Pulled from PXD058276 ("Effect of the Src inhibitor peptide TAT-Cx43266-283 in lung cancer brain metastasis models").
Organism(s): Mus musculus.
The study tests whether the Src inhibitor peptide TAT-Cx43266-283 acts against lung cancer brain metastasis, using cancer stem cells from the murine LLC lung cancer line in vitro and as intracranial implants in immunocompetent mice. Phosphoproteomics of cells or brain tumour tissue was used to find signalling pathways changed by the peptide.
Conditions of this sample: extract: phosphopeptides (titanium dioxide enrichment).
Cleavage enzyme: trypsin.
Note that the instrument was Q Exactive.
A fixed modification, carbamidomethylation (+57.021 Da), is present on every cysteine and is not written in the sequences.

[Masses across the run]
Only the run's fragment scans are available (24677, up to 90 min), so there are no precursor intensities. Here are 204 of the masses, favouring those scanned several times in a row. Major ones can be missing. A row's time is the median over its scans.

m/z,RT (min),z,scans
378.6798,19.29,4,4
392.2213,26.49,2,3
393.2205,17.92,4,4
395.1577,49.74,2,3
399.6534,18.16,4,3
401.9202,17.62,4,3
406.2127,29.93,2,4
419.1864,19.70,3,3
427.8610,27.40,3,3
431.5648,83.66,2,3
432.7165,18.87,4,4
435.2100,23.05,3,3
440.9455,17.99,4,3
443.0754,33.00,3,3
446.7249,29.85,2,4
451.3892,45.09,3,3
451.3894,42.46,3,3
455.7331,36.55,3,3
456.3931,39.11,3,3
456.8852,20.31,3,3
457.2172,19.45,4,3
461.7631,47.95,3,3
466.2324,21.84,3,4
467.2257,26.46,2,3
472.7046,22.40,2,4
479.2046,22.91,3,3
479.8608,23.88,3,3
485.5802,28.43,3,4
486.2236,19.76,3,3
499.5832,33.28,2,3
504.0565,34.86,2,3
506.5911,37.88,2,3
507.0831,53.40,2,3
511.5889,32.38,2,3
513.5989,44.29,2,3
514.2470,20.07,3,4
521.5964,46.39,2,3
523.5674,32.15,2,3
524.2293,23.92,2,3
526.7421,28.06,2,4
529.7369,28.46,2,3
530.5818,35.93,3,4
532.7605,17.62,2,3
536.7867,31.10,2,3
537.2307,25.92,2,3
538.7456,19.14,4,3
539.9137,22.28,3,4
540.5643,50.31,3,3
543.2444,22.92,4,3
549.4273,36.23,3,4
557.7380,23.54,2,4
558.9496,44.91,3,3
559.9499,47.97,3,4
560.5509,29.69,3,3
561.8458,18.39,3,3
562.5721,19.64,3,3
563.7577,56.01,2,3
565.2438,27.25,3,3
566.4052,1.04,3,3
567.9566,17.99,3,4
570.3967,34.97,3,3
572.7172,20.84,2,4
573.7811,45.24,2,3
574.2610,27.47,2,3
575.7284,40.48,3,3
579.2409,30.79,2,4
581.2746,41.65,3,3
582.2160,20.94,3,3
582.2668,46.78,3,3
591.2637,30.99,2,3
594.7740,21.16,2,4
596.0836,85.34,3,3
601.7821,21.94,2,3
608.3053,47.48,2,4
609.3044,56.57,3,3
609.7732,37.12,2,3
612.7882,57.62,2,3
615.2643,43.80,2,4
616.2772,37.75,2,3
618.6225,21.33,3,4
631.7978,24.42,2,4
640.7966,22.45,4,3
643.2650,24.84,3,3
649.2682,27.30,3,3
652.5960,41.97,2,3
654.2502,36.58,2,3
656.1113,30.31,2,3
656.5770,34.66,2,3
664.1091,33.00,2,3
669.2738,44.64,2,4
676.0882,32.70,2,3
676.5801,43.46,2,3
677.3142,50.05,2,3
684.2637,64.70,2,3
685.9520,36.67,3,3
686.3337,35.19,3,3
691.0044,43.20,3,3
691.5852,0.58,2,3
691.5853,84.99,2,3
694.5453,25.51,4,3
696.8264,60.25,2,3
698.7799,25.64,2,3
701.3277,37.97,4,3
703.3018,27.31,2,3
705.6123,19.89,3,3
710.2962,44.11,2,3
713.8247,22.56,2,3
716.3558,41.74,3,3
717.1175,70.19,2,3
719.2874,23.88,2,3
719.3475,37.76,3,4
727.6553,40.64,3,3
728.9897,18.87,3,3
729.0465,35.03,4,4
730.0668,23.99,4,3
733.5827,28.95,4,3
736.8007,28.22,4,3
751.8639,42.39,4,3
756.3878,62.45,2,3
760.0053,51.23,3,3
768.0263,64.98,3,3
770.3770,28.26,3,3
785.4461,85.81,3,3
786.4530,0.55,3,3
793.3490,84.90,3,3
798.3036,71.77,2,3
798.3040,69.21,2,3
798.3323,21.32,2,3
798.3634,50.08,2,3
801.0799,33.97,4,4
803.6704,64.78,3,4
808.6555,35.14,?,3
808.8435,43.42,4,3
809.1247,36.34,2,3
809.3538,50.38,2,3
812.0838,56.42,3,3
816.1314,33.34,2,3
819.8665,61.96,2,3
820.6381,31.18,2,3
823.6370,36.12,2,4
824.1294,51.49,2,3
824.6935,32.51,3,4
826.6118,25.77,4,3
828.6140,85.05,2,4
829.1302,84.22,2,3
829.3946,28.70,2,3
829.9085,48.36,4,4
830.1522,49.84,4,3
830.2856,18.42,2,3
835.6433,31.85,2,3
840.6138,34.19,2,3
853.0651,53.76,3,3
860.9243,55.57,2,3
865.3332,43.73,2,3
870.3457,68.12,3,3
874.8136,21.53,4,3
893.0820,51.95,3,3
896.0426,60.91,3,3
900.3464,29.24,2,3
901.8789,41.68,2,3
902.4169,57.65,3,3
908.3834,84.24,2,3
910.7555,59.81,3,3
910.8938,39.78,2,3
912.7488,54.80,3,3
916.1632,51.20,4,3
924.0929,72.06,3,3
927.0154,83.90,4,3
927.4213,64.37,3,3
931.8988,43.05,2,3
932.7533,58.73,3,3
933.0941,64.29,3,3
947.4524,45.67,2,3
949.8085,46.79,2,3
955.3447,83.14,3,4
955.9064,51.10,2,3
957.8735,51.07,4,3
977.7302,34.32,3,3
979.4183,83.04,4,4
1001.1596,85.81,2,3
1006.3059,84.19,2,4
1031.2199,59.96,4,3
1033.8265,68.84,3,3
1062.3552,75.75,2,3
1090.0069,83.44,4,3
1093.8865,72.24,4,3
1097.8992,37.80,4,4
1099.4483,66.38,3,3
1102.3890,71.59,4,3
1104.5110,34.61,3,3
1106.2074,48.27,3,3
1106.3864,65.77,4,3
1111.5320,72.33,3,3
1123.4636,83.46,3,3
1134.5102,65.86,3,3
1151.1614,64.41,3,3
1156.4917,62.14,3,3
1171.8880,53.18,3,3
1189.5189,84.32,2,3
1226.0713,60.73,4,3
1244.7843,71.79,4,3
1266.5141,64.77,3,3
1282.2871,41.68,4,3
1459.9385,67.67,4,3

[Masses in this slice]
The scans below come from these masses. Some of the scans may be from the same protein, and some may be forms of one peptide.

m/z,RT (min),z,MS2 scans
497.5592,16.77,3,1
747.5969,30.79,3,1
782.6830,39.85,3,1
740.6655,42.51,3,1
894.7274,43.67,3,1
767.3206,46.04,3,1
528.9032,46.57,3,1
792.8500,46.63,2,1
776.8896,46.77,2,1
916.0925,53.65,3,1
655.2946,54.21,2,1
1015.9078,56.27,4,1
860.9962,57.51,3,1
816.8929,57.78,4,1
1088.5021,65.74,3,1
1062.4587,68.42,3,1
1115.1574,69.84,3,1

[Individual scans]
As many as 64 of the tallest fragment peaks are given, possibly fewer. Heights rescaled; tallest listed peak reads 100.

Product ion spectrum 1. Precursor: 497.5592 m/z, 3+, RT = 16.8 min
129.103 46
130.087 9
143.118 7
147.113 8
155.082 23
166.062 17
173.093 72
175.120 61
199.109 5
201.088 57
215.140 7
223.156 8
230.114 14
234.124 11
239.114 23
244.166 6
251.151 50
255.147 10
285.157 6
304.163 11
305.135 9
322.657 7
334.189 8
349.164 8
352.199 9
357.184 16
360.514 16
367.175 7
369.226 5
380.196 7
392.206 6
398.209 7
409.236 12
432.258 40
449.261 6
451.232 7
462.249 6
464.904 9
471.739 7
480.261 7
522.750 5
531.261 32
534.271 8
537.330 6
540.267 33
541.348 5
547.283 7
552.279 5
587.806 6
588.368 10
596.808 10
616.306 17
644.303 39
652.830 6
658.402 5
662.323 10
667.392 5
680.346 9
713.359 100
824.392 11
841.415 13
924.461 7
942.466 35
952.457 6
Fragment matches:
175.120 y1 +R
304.163 y2 +E
432.258 y3 +K
547.283 y4 +D
201.088 b2 +AE
451.232 b4 +IH
552.279 b5 +T
680.346 b6 +Q
616.306 y5-H3PO4
713.359 y6-H3PO4
357.184 y6-H3PO4++
841.415 y7-H3PO4
942.466 y8-H3PO4
471.739 y8-H3PO4++
540.267 y9-H3PO4++
596.808 y10-H3PO4++
534.271 b5-H2O
662.323 b6-H2O
380.196 b7-H2O++
173.093 a2
464.904 parent-H3PO4+++
223.156 int. IH-CO
230.114 int. TQ
239.114 int. HT
251.151 int. IH
334.189 int. IHT-H2O
349.164 int. HTQ-H2O
352.199 int. IHT
367.175 int. HTQ
480.261 int. IHTQ
Top candidate: AEIHTQPS(ph)DKER 99%
Protein: Uncharacterized protein (Q8BR82)

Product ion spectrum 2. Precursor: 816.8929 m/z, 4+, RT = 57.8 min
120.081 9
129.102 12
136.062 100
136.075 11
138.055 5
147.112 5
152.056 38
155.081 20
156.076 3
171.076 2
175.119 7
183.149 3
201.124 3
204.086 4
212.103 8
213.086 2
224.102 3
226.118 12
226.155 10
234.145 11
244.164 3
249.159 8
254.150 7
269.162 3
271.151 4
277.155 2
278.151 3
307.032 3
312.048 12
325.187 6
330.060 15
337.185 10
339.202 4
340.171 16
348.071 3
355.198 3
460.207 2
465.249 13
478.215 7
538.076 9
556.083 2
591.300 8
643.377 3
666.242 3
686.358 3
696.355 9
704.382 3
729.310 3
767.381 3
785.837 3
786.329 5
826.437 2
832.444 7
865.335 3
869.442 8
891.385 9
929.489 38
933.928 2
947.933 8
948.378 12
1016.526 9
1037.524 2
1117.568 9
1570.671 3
Fragment matches:
147.112 y1 +K
234.145 y2 +S
478.215 y4 +ED
591.300 y5 +I
704.382 y6 +L
832.444 y8 +GA
929.489 y9 +P
465.249 y9++
1016.526 y10 +S
1117.568 y11 +T
271.151 b2 +RN
666.242 b5 +S(ph)PM
865.335 b7 +AQ
1570.671 b13
785.837 b13++
891.385 b15++ +PN
947.933 b16++ +I
129.102 y1-H2O
460.207 y4-H2O
686.358 y6-H2O
340.171 b3-H3PO4
948.378 b8-H2O
226.118 int. PGA
254.150 int. PGV
325.187 int. LPN
339.202 int. PGAL
355.198 int. PGVT
Top candidate: RNS(ph)PMAQTPPCHLPNIPGVTSPGALIEDSK 99%
Protein: Eukaryotic translation initiation factor 4E-binding protein 2 (Eif4ebp2, P70445)

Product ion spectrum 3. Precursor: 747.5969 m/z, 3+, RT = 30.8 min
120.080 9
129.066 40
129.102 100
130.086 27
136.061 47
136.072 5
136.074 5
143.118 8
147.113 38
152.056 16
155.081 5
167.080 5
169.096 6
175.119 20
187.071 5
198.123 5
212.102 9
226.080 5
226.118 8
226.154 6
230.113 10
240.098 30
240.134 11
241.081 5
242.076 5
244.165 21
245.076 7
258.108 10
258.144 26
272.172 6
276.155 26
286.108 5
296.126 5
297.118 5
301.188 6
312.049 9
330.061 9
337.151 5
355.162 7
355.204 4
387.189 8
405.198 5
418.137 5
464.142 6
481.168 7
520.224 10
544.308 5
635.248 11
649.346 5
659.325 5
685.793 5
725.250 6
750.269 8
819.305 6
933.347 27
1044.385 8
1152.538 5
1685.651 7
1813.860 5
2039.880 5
Fragment matches:
147.113 y1 +K
276.155 y2 +E
405.198 y3 +E
520.224 y4 +D
635.248 y5 +D
258.108 b2 +EQ
129.102 y1-H2O
130.086 y1-NH3
258.144 y2-H2O
387.189 y3-H2O
819.305 y7-H3PO4
933.347 y8-H3PO4
240.098 b2-H2O
241.081 b2-NH3
297.118 b3-H2O
230.113 a2
Top candidate: EQGS(ph)DEDKLQNS(ph)DDDEEK 99%
Protein: RNA polymerase-associated protein LEO1 (Leo1, Q5XJE5)

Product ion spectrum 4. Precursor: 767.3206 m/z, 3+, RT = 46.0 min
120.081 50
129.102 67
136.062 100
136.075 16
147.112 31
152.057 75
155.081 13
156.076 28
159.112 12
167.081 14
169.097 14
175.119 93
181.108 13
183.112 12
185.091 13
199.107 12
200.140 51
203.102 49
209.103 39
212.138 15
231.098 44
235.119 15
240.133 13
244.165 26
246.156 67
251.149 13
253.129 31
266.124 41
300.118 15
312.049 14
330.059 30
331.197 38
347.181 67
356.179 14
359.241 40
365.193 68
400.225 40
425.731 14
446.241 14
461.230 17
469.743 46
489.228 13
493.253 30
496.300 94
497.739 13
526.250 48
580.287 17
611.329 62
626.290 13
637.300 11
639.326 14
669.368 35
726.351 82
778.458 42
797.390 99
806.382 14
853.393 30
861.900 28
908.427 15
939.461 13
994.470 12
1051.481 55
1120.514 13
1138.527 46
Fragment matches:
175.119 y1 +R
246.156 y2 +A
359.241 y3 +I
496.300 y4 +H
611.329 y5 +D
726.351 y6 +D
797.390 y7 +A
365.193 b3 +NLH
493.253 b4 +Q
580.287 b5 +S
637.300 b6 +G
908.427 y8-NH3
994.470 y9-H3PO4
497.739 y9-H3PO4++
1051.481 y10-H3PO4
526.250 y10-H3PO4++
1138.527 y11-H3PO4
347.181 b3-H2O
853.393 b8-H3PO4
200.140 a2
251.149 int. LH
266.124 int. HQ
120.081 imm(F)
Top candidate: NLHQSGFS(ph)LSGS(ph)QADDHIAR 90%
Protein: Dihydropyrimidinase-related protein 4 (Dpysl4, O35098)

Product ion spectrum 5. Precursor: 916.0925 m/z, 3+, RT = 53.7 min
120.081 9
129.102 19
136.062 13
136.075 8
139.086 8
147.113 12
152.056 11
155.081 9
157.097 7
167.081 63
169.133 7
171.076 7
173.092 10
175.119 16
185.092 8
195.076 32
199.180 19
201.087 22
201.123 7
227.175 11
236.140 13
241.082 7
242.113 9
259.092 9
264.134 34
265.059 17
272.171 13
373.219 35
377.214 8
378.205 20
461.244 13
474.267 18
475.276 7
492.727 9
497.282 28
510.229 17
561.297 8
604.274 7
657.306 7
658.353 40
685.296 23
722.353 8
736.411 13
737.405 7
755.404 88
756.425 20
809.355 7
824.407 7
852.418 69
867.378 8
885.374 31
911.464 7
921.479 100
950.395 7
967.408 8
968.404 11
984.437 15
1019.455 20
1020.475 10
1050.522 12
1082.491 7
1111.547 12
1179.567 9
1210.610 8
Fragment matches:
175.119 y1 +R
373.219 y3 +PT
474.267 y4 +T
561.297 y5 +S
658.353 y6 +P
755.404 y7 +P
378.205 y7++
1019.455 y9 +PS(ph)
510.229 y9++
227.175 b2 +LL
911.464 b9
1111.547 b11 +AE
1210.610 b12 +V
921.479 y9-H3PO4
461.244 y9-H3PO4++
1050.522 y10-H3PO4
1179.567 y11-H3PO4
809.355 y15-H2O++
199.180 a2
155.081 int. GP
157.097 int. PS-CO
167.081 int. PS-H2O
173.092 int. TA
185.092 int. PS
201.087 int. AE
241.082 int. EE-H2O
242.113 int. SGP
259.092 int. EE
265.059 int. PS(ph)
Top candidate: LLPSSGPCVAEVSTAEEPS(ph)PPSTPTR 99%
Protein: Zinc finger ZZ-type and EF-hand domain-containing protein 1 (Zzef1, Q5SSH7)

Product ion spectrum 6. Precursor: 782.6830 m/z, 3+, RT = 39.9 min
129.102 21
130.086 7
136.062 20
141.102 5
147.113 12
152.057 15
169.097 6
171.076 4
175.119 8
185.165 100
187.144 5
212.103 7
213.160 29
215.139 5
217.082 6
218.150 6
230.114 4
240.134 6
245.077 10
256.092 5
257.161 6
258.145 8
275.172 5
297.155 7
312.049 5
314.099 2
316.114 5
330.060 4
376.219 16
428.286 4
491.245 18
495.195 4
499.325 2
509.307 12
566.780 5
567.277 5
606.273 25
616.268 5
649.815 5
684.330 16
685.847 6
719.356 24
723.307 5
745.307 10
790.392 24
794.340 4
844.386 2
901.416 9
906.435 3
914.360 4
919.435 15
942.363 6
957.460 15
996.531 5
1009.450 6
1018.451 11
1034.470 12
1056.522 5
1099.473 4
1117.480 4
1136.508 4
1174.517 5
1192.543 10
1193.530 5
Fragment matches:
147.113 y1 +K
275.172 y2 +Q
376.219 y3 +T
491.245 y4 +D
606.273 y5 +D
719.356 y6 +L
790.392 y7 +A
919.435 y8 +E
1034.470 y9 +D
1192.543 y11 +GT
213.160 b2 +VI
129.102 y1-H2O
130.086 y1-NH3
257.161 y2-H2O
258.145 y2-NH3
901.416 y8-H2O
1174.517 y11-H2O
1018.451 y19-H3PO4++
957.460 b9-H3PO4
1056.522 b10-H3PO4
1136.508 b10-H2O
1193.530 b11-H2O
185.165 a2
187.144 int. IT-CO
212.103 int. TQ-H2O
215.139 int. IT
217.082 int. TD
230.114 int. TQ
245.077 int. DE
316.114 int. DEA
Top candidate: VITSDRSS(ph)EVGTDEALDDTQK 35% / VITS(ph)DRSSEVGTDEALDDTQK 25% / VITSDRS(ph)SEVGTDEALDDTQK 25% / VIT(ph)SDRSSEVGTDEALDDTQK 10%
The peaks do not settle the modification site.
Protein: STE20-like serine/threonine-protein kinase (Slk, O54988)

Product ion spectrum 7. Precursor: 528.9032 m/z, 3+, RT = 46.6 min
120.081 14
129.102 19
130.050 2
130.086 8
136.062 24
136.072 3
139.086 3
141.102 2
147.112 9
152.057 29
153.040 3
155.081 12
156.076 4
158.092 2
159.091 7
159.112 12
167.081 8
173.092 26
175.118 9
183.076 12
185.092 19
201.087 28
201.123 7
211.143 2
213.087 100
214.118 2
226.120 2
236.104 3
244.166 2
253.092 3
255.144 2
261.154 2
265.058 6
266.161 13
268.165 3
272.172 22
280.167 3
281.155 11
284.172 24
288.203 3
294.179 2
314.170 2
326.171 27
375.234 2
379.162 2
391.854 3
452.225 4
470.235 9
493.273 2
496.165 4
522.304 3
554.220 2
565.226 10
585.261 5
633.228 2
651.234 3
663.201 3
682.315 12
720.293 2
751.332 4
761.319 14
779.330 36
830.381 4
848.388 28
Fragment matches:
147.112 y1 +K
284.172 y2 +H
470.235 y4 +AD
585.261 y5 +D
682.315 y6 +P
201.087 b2 +EA
314.170 b3 +L
129.102 y1-H2O
130.086 y1-NH3
266.161 y2-H2O
452.225 y4-H2O
751.332 y7-H3PO4
848.388 y8-H3PO4
183.076 b2-H2O
173.092 a2
326.171 int. LPD
663.201 int. PS(ph)PDAD
Top candidate: EALPDLPS(ph)PDADHK 99%
Protein: Centromere/kinetochore protein zw10 homolog (Zw10, O54692)

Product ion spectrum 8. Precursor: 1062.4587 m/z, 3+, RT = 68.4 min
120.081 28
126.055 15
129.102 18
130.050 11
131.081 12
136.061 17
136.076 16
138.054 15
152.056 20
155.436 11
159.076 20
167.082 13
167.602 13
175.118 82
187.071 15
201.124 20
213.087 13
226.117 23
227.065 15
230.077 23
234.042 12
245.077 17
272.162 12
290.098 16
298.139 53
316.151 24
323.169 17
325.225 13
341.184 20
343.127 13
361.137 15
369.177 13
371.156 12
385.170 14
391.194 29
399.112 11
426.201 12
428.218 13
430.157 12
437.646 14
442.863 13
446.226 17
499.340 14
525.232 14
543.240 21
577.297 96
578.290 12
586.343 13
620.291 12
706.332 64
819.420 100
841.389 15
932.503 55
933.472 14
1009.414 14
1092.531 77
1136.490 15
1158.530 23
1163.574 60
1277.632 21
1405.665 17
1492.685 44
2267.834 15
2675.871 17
Fragment matches:
175.118 y1 +R
391.194 y3 +SE
577.297 y5 +SV
706.332 y6 +E
819.420 y7 +L
932.503 y8 +I
1092.531 y9 +C
1163.574 y10 +A
1277.632 y11 +N
1405.665 y12 +Q
1492.685 y13 +S
159.076 b2 +AS
361.137 b4 +SD
343.127 b4-H2O
543.240 b6-H3PO4
131.081 a2
201.124 int. LS
227.065 int. ED-H2O
245.077 int. ED
290.098 int. SSD
298.139 int. SDL-H2O
316.151 int. SDL
Top candidate: ASSDLS(ph)IAS(ph)SEEDKLSQNACILESVSER 35% / ASSDLS(ph)IASS(ph)EEDKLSQNACILESVSER 30% / ASSDLSIAS(ph)S(ph)EEDKLSQNACILESVSER 20%
The peaks do not settle the modification site.
Protein: STE20-like serine/threonine-protein kinase (Slk, O54988)

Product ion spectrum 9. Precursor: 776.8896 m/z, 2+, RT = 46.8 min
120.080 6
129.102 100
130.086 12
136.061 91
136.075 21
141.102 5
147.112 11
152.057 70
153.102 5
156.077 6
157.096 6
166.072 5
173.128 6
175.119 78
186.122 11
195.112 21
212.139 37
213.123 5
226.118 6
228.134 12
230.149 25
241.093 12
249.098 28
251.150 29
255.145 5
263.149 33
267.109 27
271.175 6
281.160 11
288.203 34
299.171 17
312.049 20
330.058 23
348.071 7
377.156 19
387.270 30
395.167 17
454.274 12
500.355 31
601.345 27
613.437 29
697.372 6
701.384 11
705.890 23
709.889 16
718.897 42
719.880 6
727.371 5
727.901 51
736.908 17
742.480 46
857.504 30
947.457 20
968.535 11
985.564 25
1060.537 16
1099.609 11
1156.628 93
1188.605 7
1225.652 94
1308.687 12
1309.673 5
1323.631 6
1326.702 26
Fragment matches:
175.119 y1 +R
288.203 y2 +I
387.270 y3 +V
500.355 y4 +L
613.437 y5 +I
742.480 y6 +E
857.504 y7 +D
985.564 y8 +Q
1099.609 y9 +N
1156.628 y10 +G
1323.631 y11 +S(ph)
230.149 b2 +KT
271.175 y2-NH3
968.535 y8-NH3
1225.652 y11-H3PO4
1326.702 y12-H3PO4
212.139 b2-H2O
213.123 b2-NH3
299.171 b3-H3PO4
727.901 parent-H3PO4++
Top candidate: KTS(ph)GNQDEILVIR 99%
Protein: Dynamin-1 (Dnm1, P39053)

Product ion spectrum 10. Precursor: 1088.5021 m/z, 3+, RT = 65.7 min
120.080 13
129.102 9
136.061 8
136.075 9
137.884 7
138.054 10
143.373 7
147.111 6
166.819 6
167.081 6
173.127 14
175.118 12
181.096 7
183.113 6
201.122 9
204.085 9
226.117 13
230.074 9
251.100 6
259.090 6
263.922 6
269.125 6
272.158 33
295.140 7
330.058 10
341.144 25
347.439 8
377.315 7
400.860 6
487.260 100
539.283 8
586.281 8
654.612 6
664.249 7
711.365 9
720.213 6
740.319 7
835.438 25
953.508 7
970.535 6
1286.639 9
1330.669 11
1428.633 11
Fragment matches:
175.118 y1 +R
487.260 y5
1428.633 y14
201.122 b2 +TV
272.158 b3 +A
1330.669 y14-H3PO4
183.113 b2-H2O
711.365 b8-H2O
173.127 a2
226.117 int. PQ
341.144 int. PQD
120.080 imm(F)
136.075 imm(Y)
Top candidate: TVAISDAAQLPQDYCTTPGGTLFS(ph)TTPGGTR 30% / TVAISDAAQLPQDYCTTPGGTLFSTT(ph)PGGTR 15% / TVAISDAAQLPQDYCTTPGGT(ph)LFSTTPGGTR 5% / TVAISDAAQLPQDYCTTPGGTLFST(ph)TPGGTR 5%
The peaks do not settle the modification site.
Protein: Eukaryotic translation initiation factor 4E-binding protein 2 (Eif4ebp2, P70445), if the peptide is right

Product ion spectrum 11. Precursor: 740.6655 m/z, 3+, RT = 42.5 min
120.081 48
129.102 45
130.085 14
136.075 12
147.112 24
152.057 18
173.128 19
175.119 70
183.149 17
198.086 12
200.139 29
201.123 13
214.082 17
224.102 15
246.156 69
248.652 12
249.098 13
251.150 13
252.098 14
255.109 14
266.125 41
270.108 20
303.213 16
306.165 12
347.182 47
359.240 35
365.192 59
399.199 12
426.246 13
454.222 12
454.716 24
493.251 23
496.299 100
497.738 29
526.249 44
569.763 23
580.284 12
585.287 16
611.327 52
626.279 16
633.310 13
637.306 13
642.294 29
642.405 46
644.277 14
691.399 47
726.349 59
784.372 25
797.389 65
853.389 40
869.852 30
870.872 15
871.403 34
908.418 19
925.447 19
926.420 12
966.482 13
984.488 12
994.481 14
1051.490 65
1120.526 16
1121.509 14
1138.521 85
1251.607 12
Against scan 4, the neutral mass is about 79.97 Da lighter. Shared peaks include that scan's b6, y1, y2, y3, y4, y5, y6 and y7.
Fragment matches:
175.119 y1 +R
246.156 y2 +A
359.240 y3 +I
496.299 y4 +H
248.652 y4++
611.327 y5 +D
306.165 y5++
726.349 y6 +D
797.389 y7 +A
399.199 y7++
925.447 y8 +Q
365.192 b3 +NLH
493.251 b4 +Q
580.284 b5 +S
637.306 b6 +G
784.372 b7 +F
871.403 b8 +S
984.488 b9 +L
908.418 y8-NH3
454.222 y8-H2O++
454.716 y8-NH3++
497.738 y9-H3PO4++
1051.490 y10-H3PO4
526.249 y10-H3PO4++
1138.521 y11-H3PO4
569.763 y11-H3PO4++
1251.607 y12-H3PO4
347.182 b3-H2O
853.389 b8-H2O
966.482 b9-H2O
200.139 a2
173.128 int. SL-CO
201.123 int. SL
251.150 int. LH
266.125 int. HQ
120.081 imm(F)
Top candidate: NLHQSGFSLSGS(ph)QADDHIAR 99%
Protein: Dihydropyrimidinase-related protein 4 (Dpysl4, O35098)

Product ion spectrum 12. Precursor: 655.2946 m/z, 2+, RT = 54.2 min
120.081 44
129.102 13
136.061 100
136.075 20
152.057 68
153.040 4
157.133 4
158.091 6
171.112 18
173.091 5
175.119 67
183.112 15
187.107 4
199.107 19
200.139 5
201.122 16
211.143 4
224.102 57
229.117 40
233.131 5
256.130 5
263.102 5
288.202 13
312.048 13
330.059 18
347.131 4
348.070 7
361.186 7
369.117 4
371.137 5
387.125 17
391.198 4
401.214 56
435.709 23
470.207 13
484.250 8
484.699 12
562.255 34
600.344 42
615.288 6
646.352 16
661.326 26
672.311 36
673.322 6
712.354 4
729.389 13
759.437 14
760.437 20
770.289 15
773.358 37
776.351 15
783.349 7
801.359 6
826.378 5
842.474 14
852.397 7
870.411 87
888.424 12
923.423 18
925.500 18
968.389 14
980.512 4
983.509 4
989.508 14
Fragment matches:
175.119 y1 +R
401.214 y3 +PE
770.289 y6 +GMT(ph)
968.389 y8 +PT
484.699 y8++
229.117 b2 +LD
158.091 y1-NH3
484.250 y4-H3PO4
615.288 y5-H3PO4
672.311 y6-H3PO4
773.358 y7-H3PO4
870.411 y8-H3PO4
435.709 y8-H3PO4++
201.122 a2
256.130 int. PTG
Top candidate: LDIPTGMT(ph)PER 99%
Protein: Kinesin-like protein KIF11 (Kif11, Q6P9P6)

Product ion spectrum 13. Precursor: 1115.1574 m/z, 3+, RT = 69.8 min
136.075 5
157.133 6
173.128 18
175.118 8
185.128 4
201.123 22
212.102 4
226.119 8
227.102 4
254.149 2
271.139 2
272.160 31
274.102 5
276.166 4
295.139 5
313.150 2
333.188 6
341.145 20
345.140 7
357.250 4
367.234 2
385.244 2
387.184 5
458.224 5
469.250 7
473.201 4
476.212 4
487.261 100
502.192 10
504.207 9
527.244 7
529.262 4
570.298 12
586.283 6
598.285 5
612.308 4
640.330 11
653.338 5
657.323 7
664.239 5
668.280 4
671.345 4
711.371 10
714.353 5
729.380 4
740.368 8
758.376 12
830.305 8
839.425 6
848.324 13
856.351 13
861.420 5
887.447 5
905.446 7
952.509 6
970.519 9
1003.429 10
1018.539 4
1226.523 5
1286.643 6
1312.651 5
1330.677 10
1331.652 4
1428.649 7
Fragment matches:
175.118 y1 +R
276.166 y2 +T
333.188 y3 +G
487.261 y5 +PG
668.280 y6 +T(ph)
856.351 y8 +ST
1003.429 y9 +F
1428.649 y14
201.123 b2 +TV
272.160 b3 +A
385.244 b4 +I
729.380 b8
970.519 b10 +QL
469.250 y5-H2O
570.298 y6-H3PO4
671.345 y7-H3PO4
758.376 y8-H3PO4
905.446 y9-H3PO4
1018.539 y10-H3PO4
1330.677 y14-H3PO4
254.149 b3-H2O
367.234 b4-H2O
640.330 b7-H2O
711.371 b8-H2O
839.425 b9-H2O
952.509 b10-H2O
173.128 a2
357.250 a4
157.133 int. AI-CO
185.128 int. AI
212.102 int. PGG
226.119 int. PQ
271.139 int. AAQ
274.102 int. SDA
313.150 int. PGGT
341.145 int. PQD
345.140 int. SDAA
387.184 int. AISD
504.207 int. PQDY
664.239 int. PQDYC
136.075 imm(Y)
Top candidate: TVAISDAAQLPQDYCTT(ph)PGGTLFSTT(ph)PGGTR 70% / TVAISDAAQLPQDYCT(ph)TPGGTLFSTT(ph)PGGTR 15% / TVAISDAAQLPQDY(ph)CTTPGGTLFSTT(ph)PGGTR 10%
The peaks do not settle the modification site.
Protein: Eukaryotic translation initiation factor 4E-binding protein 2 (Eif4ebp2, P70445)

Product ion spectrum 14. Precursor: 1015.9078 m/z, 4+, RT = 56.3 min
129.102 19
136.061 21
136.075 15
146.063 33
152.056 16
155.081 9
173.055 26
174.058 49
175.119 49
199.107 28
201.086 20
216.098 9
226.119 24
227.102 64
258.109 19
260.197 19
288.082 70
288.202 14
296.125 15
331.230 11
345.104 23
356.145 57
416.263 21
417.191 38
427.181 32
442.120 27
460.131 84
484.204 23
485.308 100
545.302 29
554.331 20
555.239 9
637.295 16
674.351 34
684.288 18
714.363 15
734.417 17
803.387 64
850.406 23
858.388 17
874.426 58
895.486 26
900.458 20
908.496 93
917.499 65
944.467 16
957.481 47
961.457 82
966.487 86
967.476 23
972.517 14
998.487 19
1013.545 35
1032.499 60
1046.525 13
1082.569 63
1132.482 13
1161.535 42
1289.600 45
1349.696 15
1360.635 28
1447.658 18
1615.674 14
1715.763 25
Fragment matches:
175.119 y1 +R
288.202 y2 +L
416.263 y3 +Q
545.302 y4 +E
674.351 y5 +E
803.387 y6 +E
874.426 y7 +A
961.457 y8 +S
1032.499 y9 +A
1161.535 y10 +E
1289.600 y12 +GA
1360.635 y13 +A
1715.763 y16 +PEE
858.388 y16++
174.058 b1 +(ac)-M
146.063 a1
258.109 int. EAG
288.082 int. DGD
345.104 int. DGDG
356.145 int. PEE
427.181 int. PEEA
484.204 int. PEEQ
555.239 int. PEEAGA
637.295 int. PESVSH
Top candidate: (ac)-MDGDGDPESVSHPEEAS(ph)PEEQPEEAGAEASAEEEQLR 55% / (ac)-MDGDGDPES(ph)VSHPEEASPEEQPEEAGAEASAEEEQLR 20% / (ac)-MDGDGDPESVS(ph)HPEEASPEEQPEEAGAEASAEEEQLR 15%
The peaks do not settle the modification site.
Protein: F-box only protein 2 (Fbxo2, Q80UW2)

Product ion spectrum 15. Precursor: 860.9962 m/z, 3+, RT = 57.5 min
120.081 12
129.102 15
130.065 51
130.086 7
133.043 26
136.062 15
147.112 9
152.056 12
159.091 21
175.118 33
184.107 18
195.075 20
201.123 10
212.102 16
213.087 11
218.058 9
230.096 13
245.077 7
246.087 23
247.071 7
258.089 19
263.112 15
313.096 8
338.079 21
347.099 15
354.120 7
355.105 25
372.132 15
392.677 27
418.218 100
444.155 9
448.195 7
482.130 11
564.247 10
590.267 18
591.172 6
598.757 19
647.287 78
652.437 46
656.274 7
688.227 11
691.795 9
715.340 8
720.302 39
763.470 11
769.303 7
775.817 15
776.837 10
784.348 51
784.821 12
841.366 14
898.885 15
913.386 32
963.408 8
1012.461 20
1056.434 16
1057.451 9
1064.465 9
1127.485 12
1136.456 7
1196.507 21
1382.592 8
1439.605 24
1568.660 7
Fragment matches:
175.118 y1 +R
418.218 y3 +GW
590.267 y5 +GD
647.287 y6 +G
784.348 y7 +H
392.677 y7++
913.386 y8 +E
1012.461 y9 +V
1127.485 y10 +D
564.247 y10++
769.303 y13++ +GWS(ph)
212.102 b2 +NP
372.132 b3 +C
448.195 y8-H2O++
1196.507 y11-H3PO4
598.757 y11-H3PO4++
1382.592 y12-H3PO4
691.795 y12-H3PO4++
1439.605 y13-H3PO4
720.302 y13-H3PO4++
1568.660 y14-H3PO4
784.821 y14-H3PO4++
841.366 y15-H3PO4++
898.885 y16-H3PO4++
963.408 y17-H3PO4++
1056.434 y19-H3PO4++
1136.456 y20-H3PO4++
195.075 b2-NH3
354.120 b3-H2O
355.105 b3-NH3
184.107 a2
218.058 int. CG
230.096 int. PC-CO
245.077 int. ED
258.089 int. PC
347.099 int. CGE
444.155 int. PCGE
688.227 int. PCGEED
133.043 imm(C(cam))
159.091 imm(W)
Top candidate: NPCGEEDLEGWS(ph)DVEHGGDGWR 99%
Protein: F-box only protein 2 (Fbxo2, Q80UW2)

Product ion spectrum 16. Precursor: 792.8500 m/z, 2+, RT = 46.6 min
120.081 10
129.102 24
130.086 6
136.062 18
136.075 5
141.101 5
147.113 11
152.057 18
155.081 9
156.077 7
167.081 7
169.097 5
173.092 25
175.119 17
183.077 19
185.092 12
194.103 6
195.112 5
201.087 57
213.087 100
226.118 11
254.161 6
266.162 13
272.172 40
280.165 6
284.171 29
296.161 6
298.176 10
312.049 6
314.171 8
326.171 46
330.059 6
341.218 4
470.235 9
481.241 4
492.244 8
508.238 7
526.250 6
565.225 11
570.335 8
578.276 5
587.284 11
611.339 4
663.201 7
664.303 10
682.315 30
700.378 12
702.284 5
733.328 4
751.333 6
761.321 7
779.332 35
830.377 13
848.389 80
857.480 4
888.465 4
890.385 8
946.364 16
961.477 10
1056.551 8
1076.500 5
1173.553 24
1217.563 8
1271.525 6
The same neutral mass as scan 7, in a different charge state and at about the same time. Recurring here: that scan's b2, b3, y1, y2, y4 and y6.
Fragment matches:
147.113 y1 +K
284.171 y2 +H
470.235 y4 +AD
682.315 y6 +PD
946.364 y8 +PS(ph)
1271.525 y11 +PDL
201.087 b2 +EA
314.171 b3 +L
526.250 b5 +PD
129.102 y1-H2O
130.086 y1-NH3
266.162 y2-H2O
664.303 y6-H2O
751.333 y7-H3PO4
848.389 y8-H3PO4
961.477 y9-H3PO4
481.241 y9-H3PO4++
1076.500 y10-H3PO4
1173.553 y11-H3PO4
587.284 y11-H3PO4++
183.077 b2-H2O
296.161 b3-H2O
508.238 b5-H2O
173.092 a2
185.092 int. PD-CO
213.087 int. PD
326.171 int. LPD
663.201 int. PS(ph)PDAD
Top candidate: EALPDLPS(ph)PDADHK 99%
Protein: Centromere/kinetochore protein zw10 homolog (Zw10, O54692)

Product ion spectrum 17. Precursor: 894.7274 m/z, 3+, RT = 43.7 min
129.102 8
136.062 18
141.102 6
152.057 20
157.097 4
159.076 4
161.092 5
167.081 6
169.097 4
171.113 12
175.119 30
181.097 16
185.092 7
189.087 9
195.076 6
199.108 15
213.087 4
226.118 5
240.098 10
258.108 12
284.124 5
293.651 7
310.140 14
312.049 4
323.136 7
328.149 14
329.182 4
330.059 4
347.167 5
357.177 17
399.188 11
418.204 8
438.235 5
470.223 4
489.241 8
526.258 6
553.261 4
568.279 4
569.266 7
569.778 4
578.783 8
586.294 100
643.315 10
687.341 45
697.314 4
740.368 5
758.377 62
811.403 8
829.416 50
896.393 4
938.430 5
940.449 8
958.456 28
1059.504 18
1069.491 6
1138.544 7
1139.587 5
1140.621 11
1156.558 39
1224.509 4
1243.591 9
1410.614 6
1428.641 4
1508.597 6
Fragment matches:
175.119 y1 +R
347.167 y3 +GD
418.204 y4 +A
489.241 y5 +A
586.294 y6 +P
293.651 y6++
687.341 y7 +T
758.377 y8 +A
829.416 y9 +A
958.456 y10 +E
1059.504 y11 +T
1156.558 y12 +P
578.783 y12++
1243.591 y13 +S
189.087 b2 +TS
568.279 y6-H2O
569.266 y6-NH3
740.368 y8-H2O
811.403 y9-H2O
940.449 y10-H2O
1138.544 y12-H2O
569.778 y12-H2O++
258.108 b3-H3PO4
357.177 b4-H3PO4
1428.641 b14-H3PO4
1508.597 b14-H2O
161.092 a2
141.102 int. PA-CO
157.097 int. SP-CO
159.076 int. SA
167.081 int. SP-H2O
169.097 int. PA
171.113 int. PT-CO
181.097 int. PT-H2O
185.092 int. SP
199.108 int. PT
310.140 int. PTE-H2O
328.149 int. PTE
399.188 int. PTEA
470.223 int. PTEAA
Top candidate: TSS(ph)VVEEHFQGSASPTEAATPAAGDR 65% / TSSVVEEHFQGS(ph)ASPTEAATPAAGDR 25%
The peaks do not settle the modification site.
Protein: Zinc finger ZZ-type and EF-hand domain-containing protein 1 (Zzef1, Q5SSH7)

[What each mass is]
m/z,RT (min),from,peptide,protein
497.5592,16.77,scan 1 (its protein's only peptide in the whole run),AEIHTQPS(ph)DKER,Uncharacterized protein (Q8BR82) (rests on one peptide)
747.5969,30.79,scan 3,EQGS(ph)DEDKLQNS(ph)DDDEEK,Leo1
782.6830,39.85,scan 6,VITSDRSS(ph)EVGTDEALDDTQK (site uncertain),Slk
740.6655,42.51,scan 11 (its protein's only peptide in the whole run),NLHQSGFSLSGS(ph)QADDHIAR,Dpysl4 (rests on one peptide)
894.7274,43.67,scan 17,TSS(ph)VVEEHFQGSASPTEAATPAAGDR (site uncertain),Zzef1
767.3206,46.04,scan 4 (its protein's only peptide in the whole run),NLHQSGFS(ph)LSGS(ph)QADDHIAR,Dpysl4 (rests on one peptide)
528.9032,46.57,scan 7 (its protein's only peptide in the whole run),EALPDLPS(ph)PDADHK,Zw10 (rests on one peptide)
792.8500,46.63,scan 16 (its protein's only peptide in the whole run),EALPDLPS(ph)PDADHK,Zw10 (rests on one peptide)
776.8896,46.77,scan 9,KTS(ph)GNQDEILVIR,Dnm1
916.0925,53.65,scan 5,LLPSSGPCVAEVSTAEEPS(ph)PPSTPTR,Zzef1
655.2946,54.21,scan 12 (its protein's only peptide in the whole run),LDIPTGMT(ph)PER,Kif11 (rests on one peptide)
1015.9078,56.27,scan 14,(ac)-MDGDGDPESVSHPEEAS(ph)PEEQPEEAGAEASAEEEQLR (site uncertain),Fbxo2
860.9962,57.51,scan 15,NPCGEEDLEGWS(ph)DVEHGGDGWR,Fbxo2
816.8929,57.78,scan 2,RNS(ph)PMAQTPPCHLPNIPGVTSPGALIEDSK,Eif4ebp2
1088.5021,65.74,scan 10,TVAISDAAQLPQDYCTTPGGTLFS(ph)TTPGGTR (only a guess),"Eif4ebp2, if the peptide is right"
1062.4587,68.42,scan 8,ASSDLS(ph)IAS(ph)SEEDKLSQNACILESVSER (site uncertain),Slk
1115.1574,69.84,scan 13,TVAISDAAQLPQDYCTT(ph)PGGTLFSTT(ph)PGGTR (site uncertain),Eif4ebp2

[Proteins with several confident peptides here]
- Scans 2 and 13: 2 peptides of Eukaryotic translation initiation factor 4E-binding protein 2 (Eif4ebp2, P70445). These scans cover residues 21-51 and 63-92 of its 120 residues. Scan 10 may belong here too.
- Scans 5 and 17: 2 peptides of Zinc finger ZZ-type and EF-hand domain-containing protein 1 (Zzef1, Q5SSH7). These scans cover residues 1462-1487 and 1497-1522 of its 2924 residues.
- Scans 6 and 8: 2 peptides of STE20-like serine/threonine-protein kinase (Slk, O54988). These scans cover residues 339-366 and 536-556 of its 1233 residues.
- Scans 14 and 15: 2 peptides of F-box only protein 2 (Fbxo2, Q80UW2). These scans cover residues 1-37 and 130-151 of its 297 residues.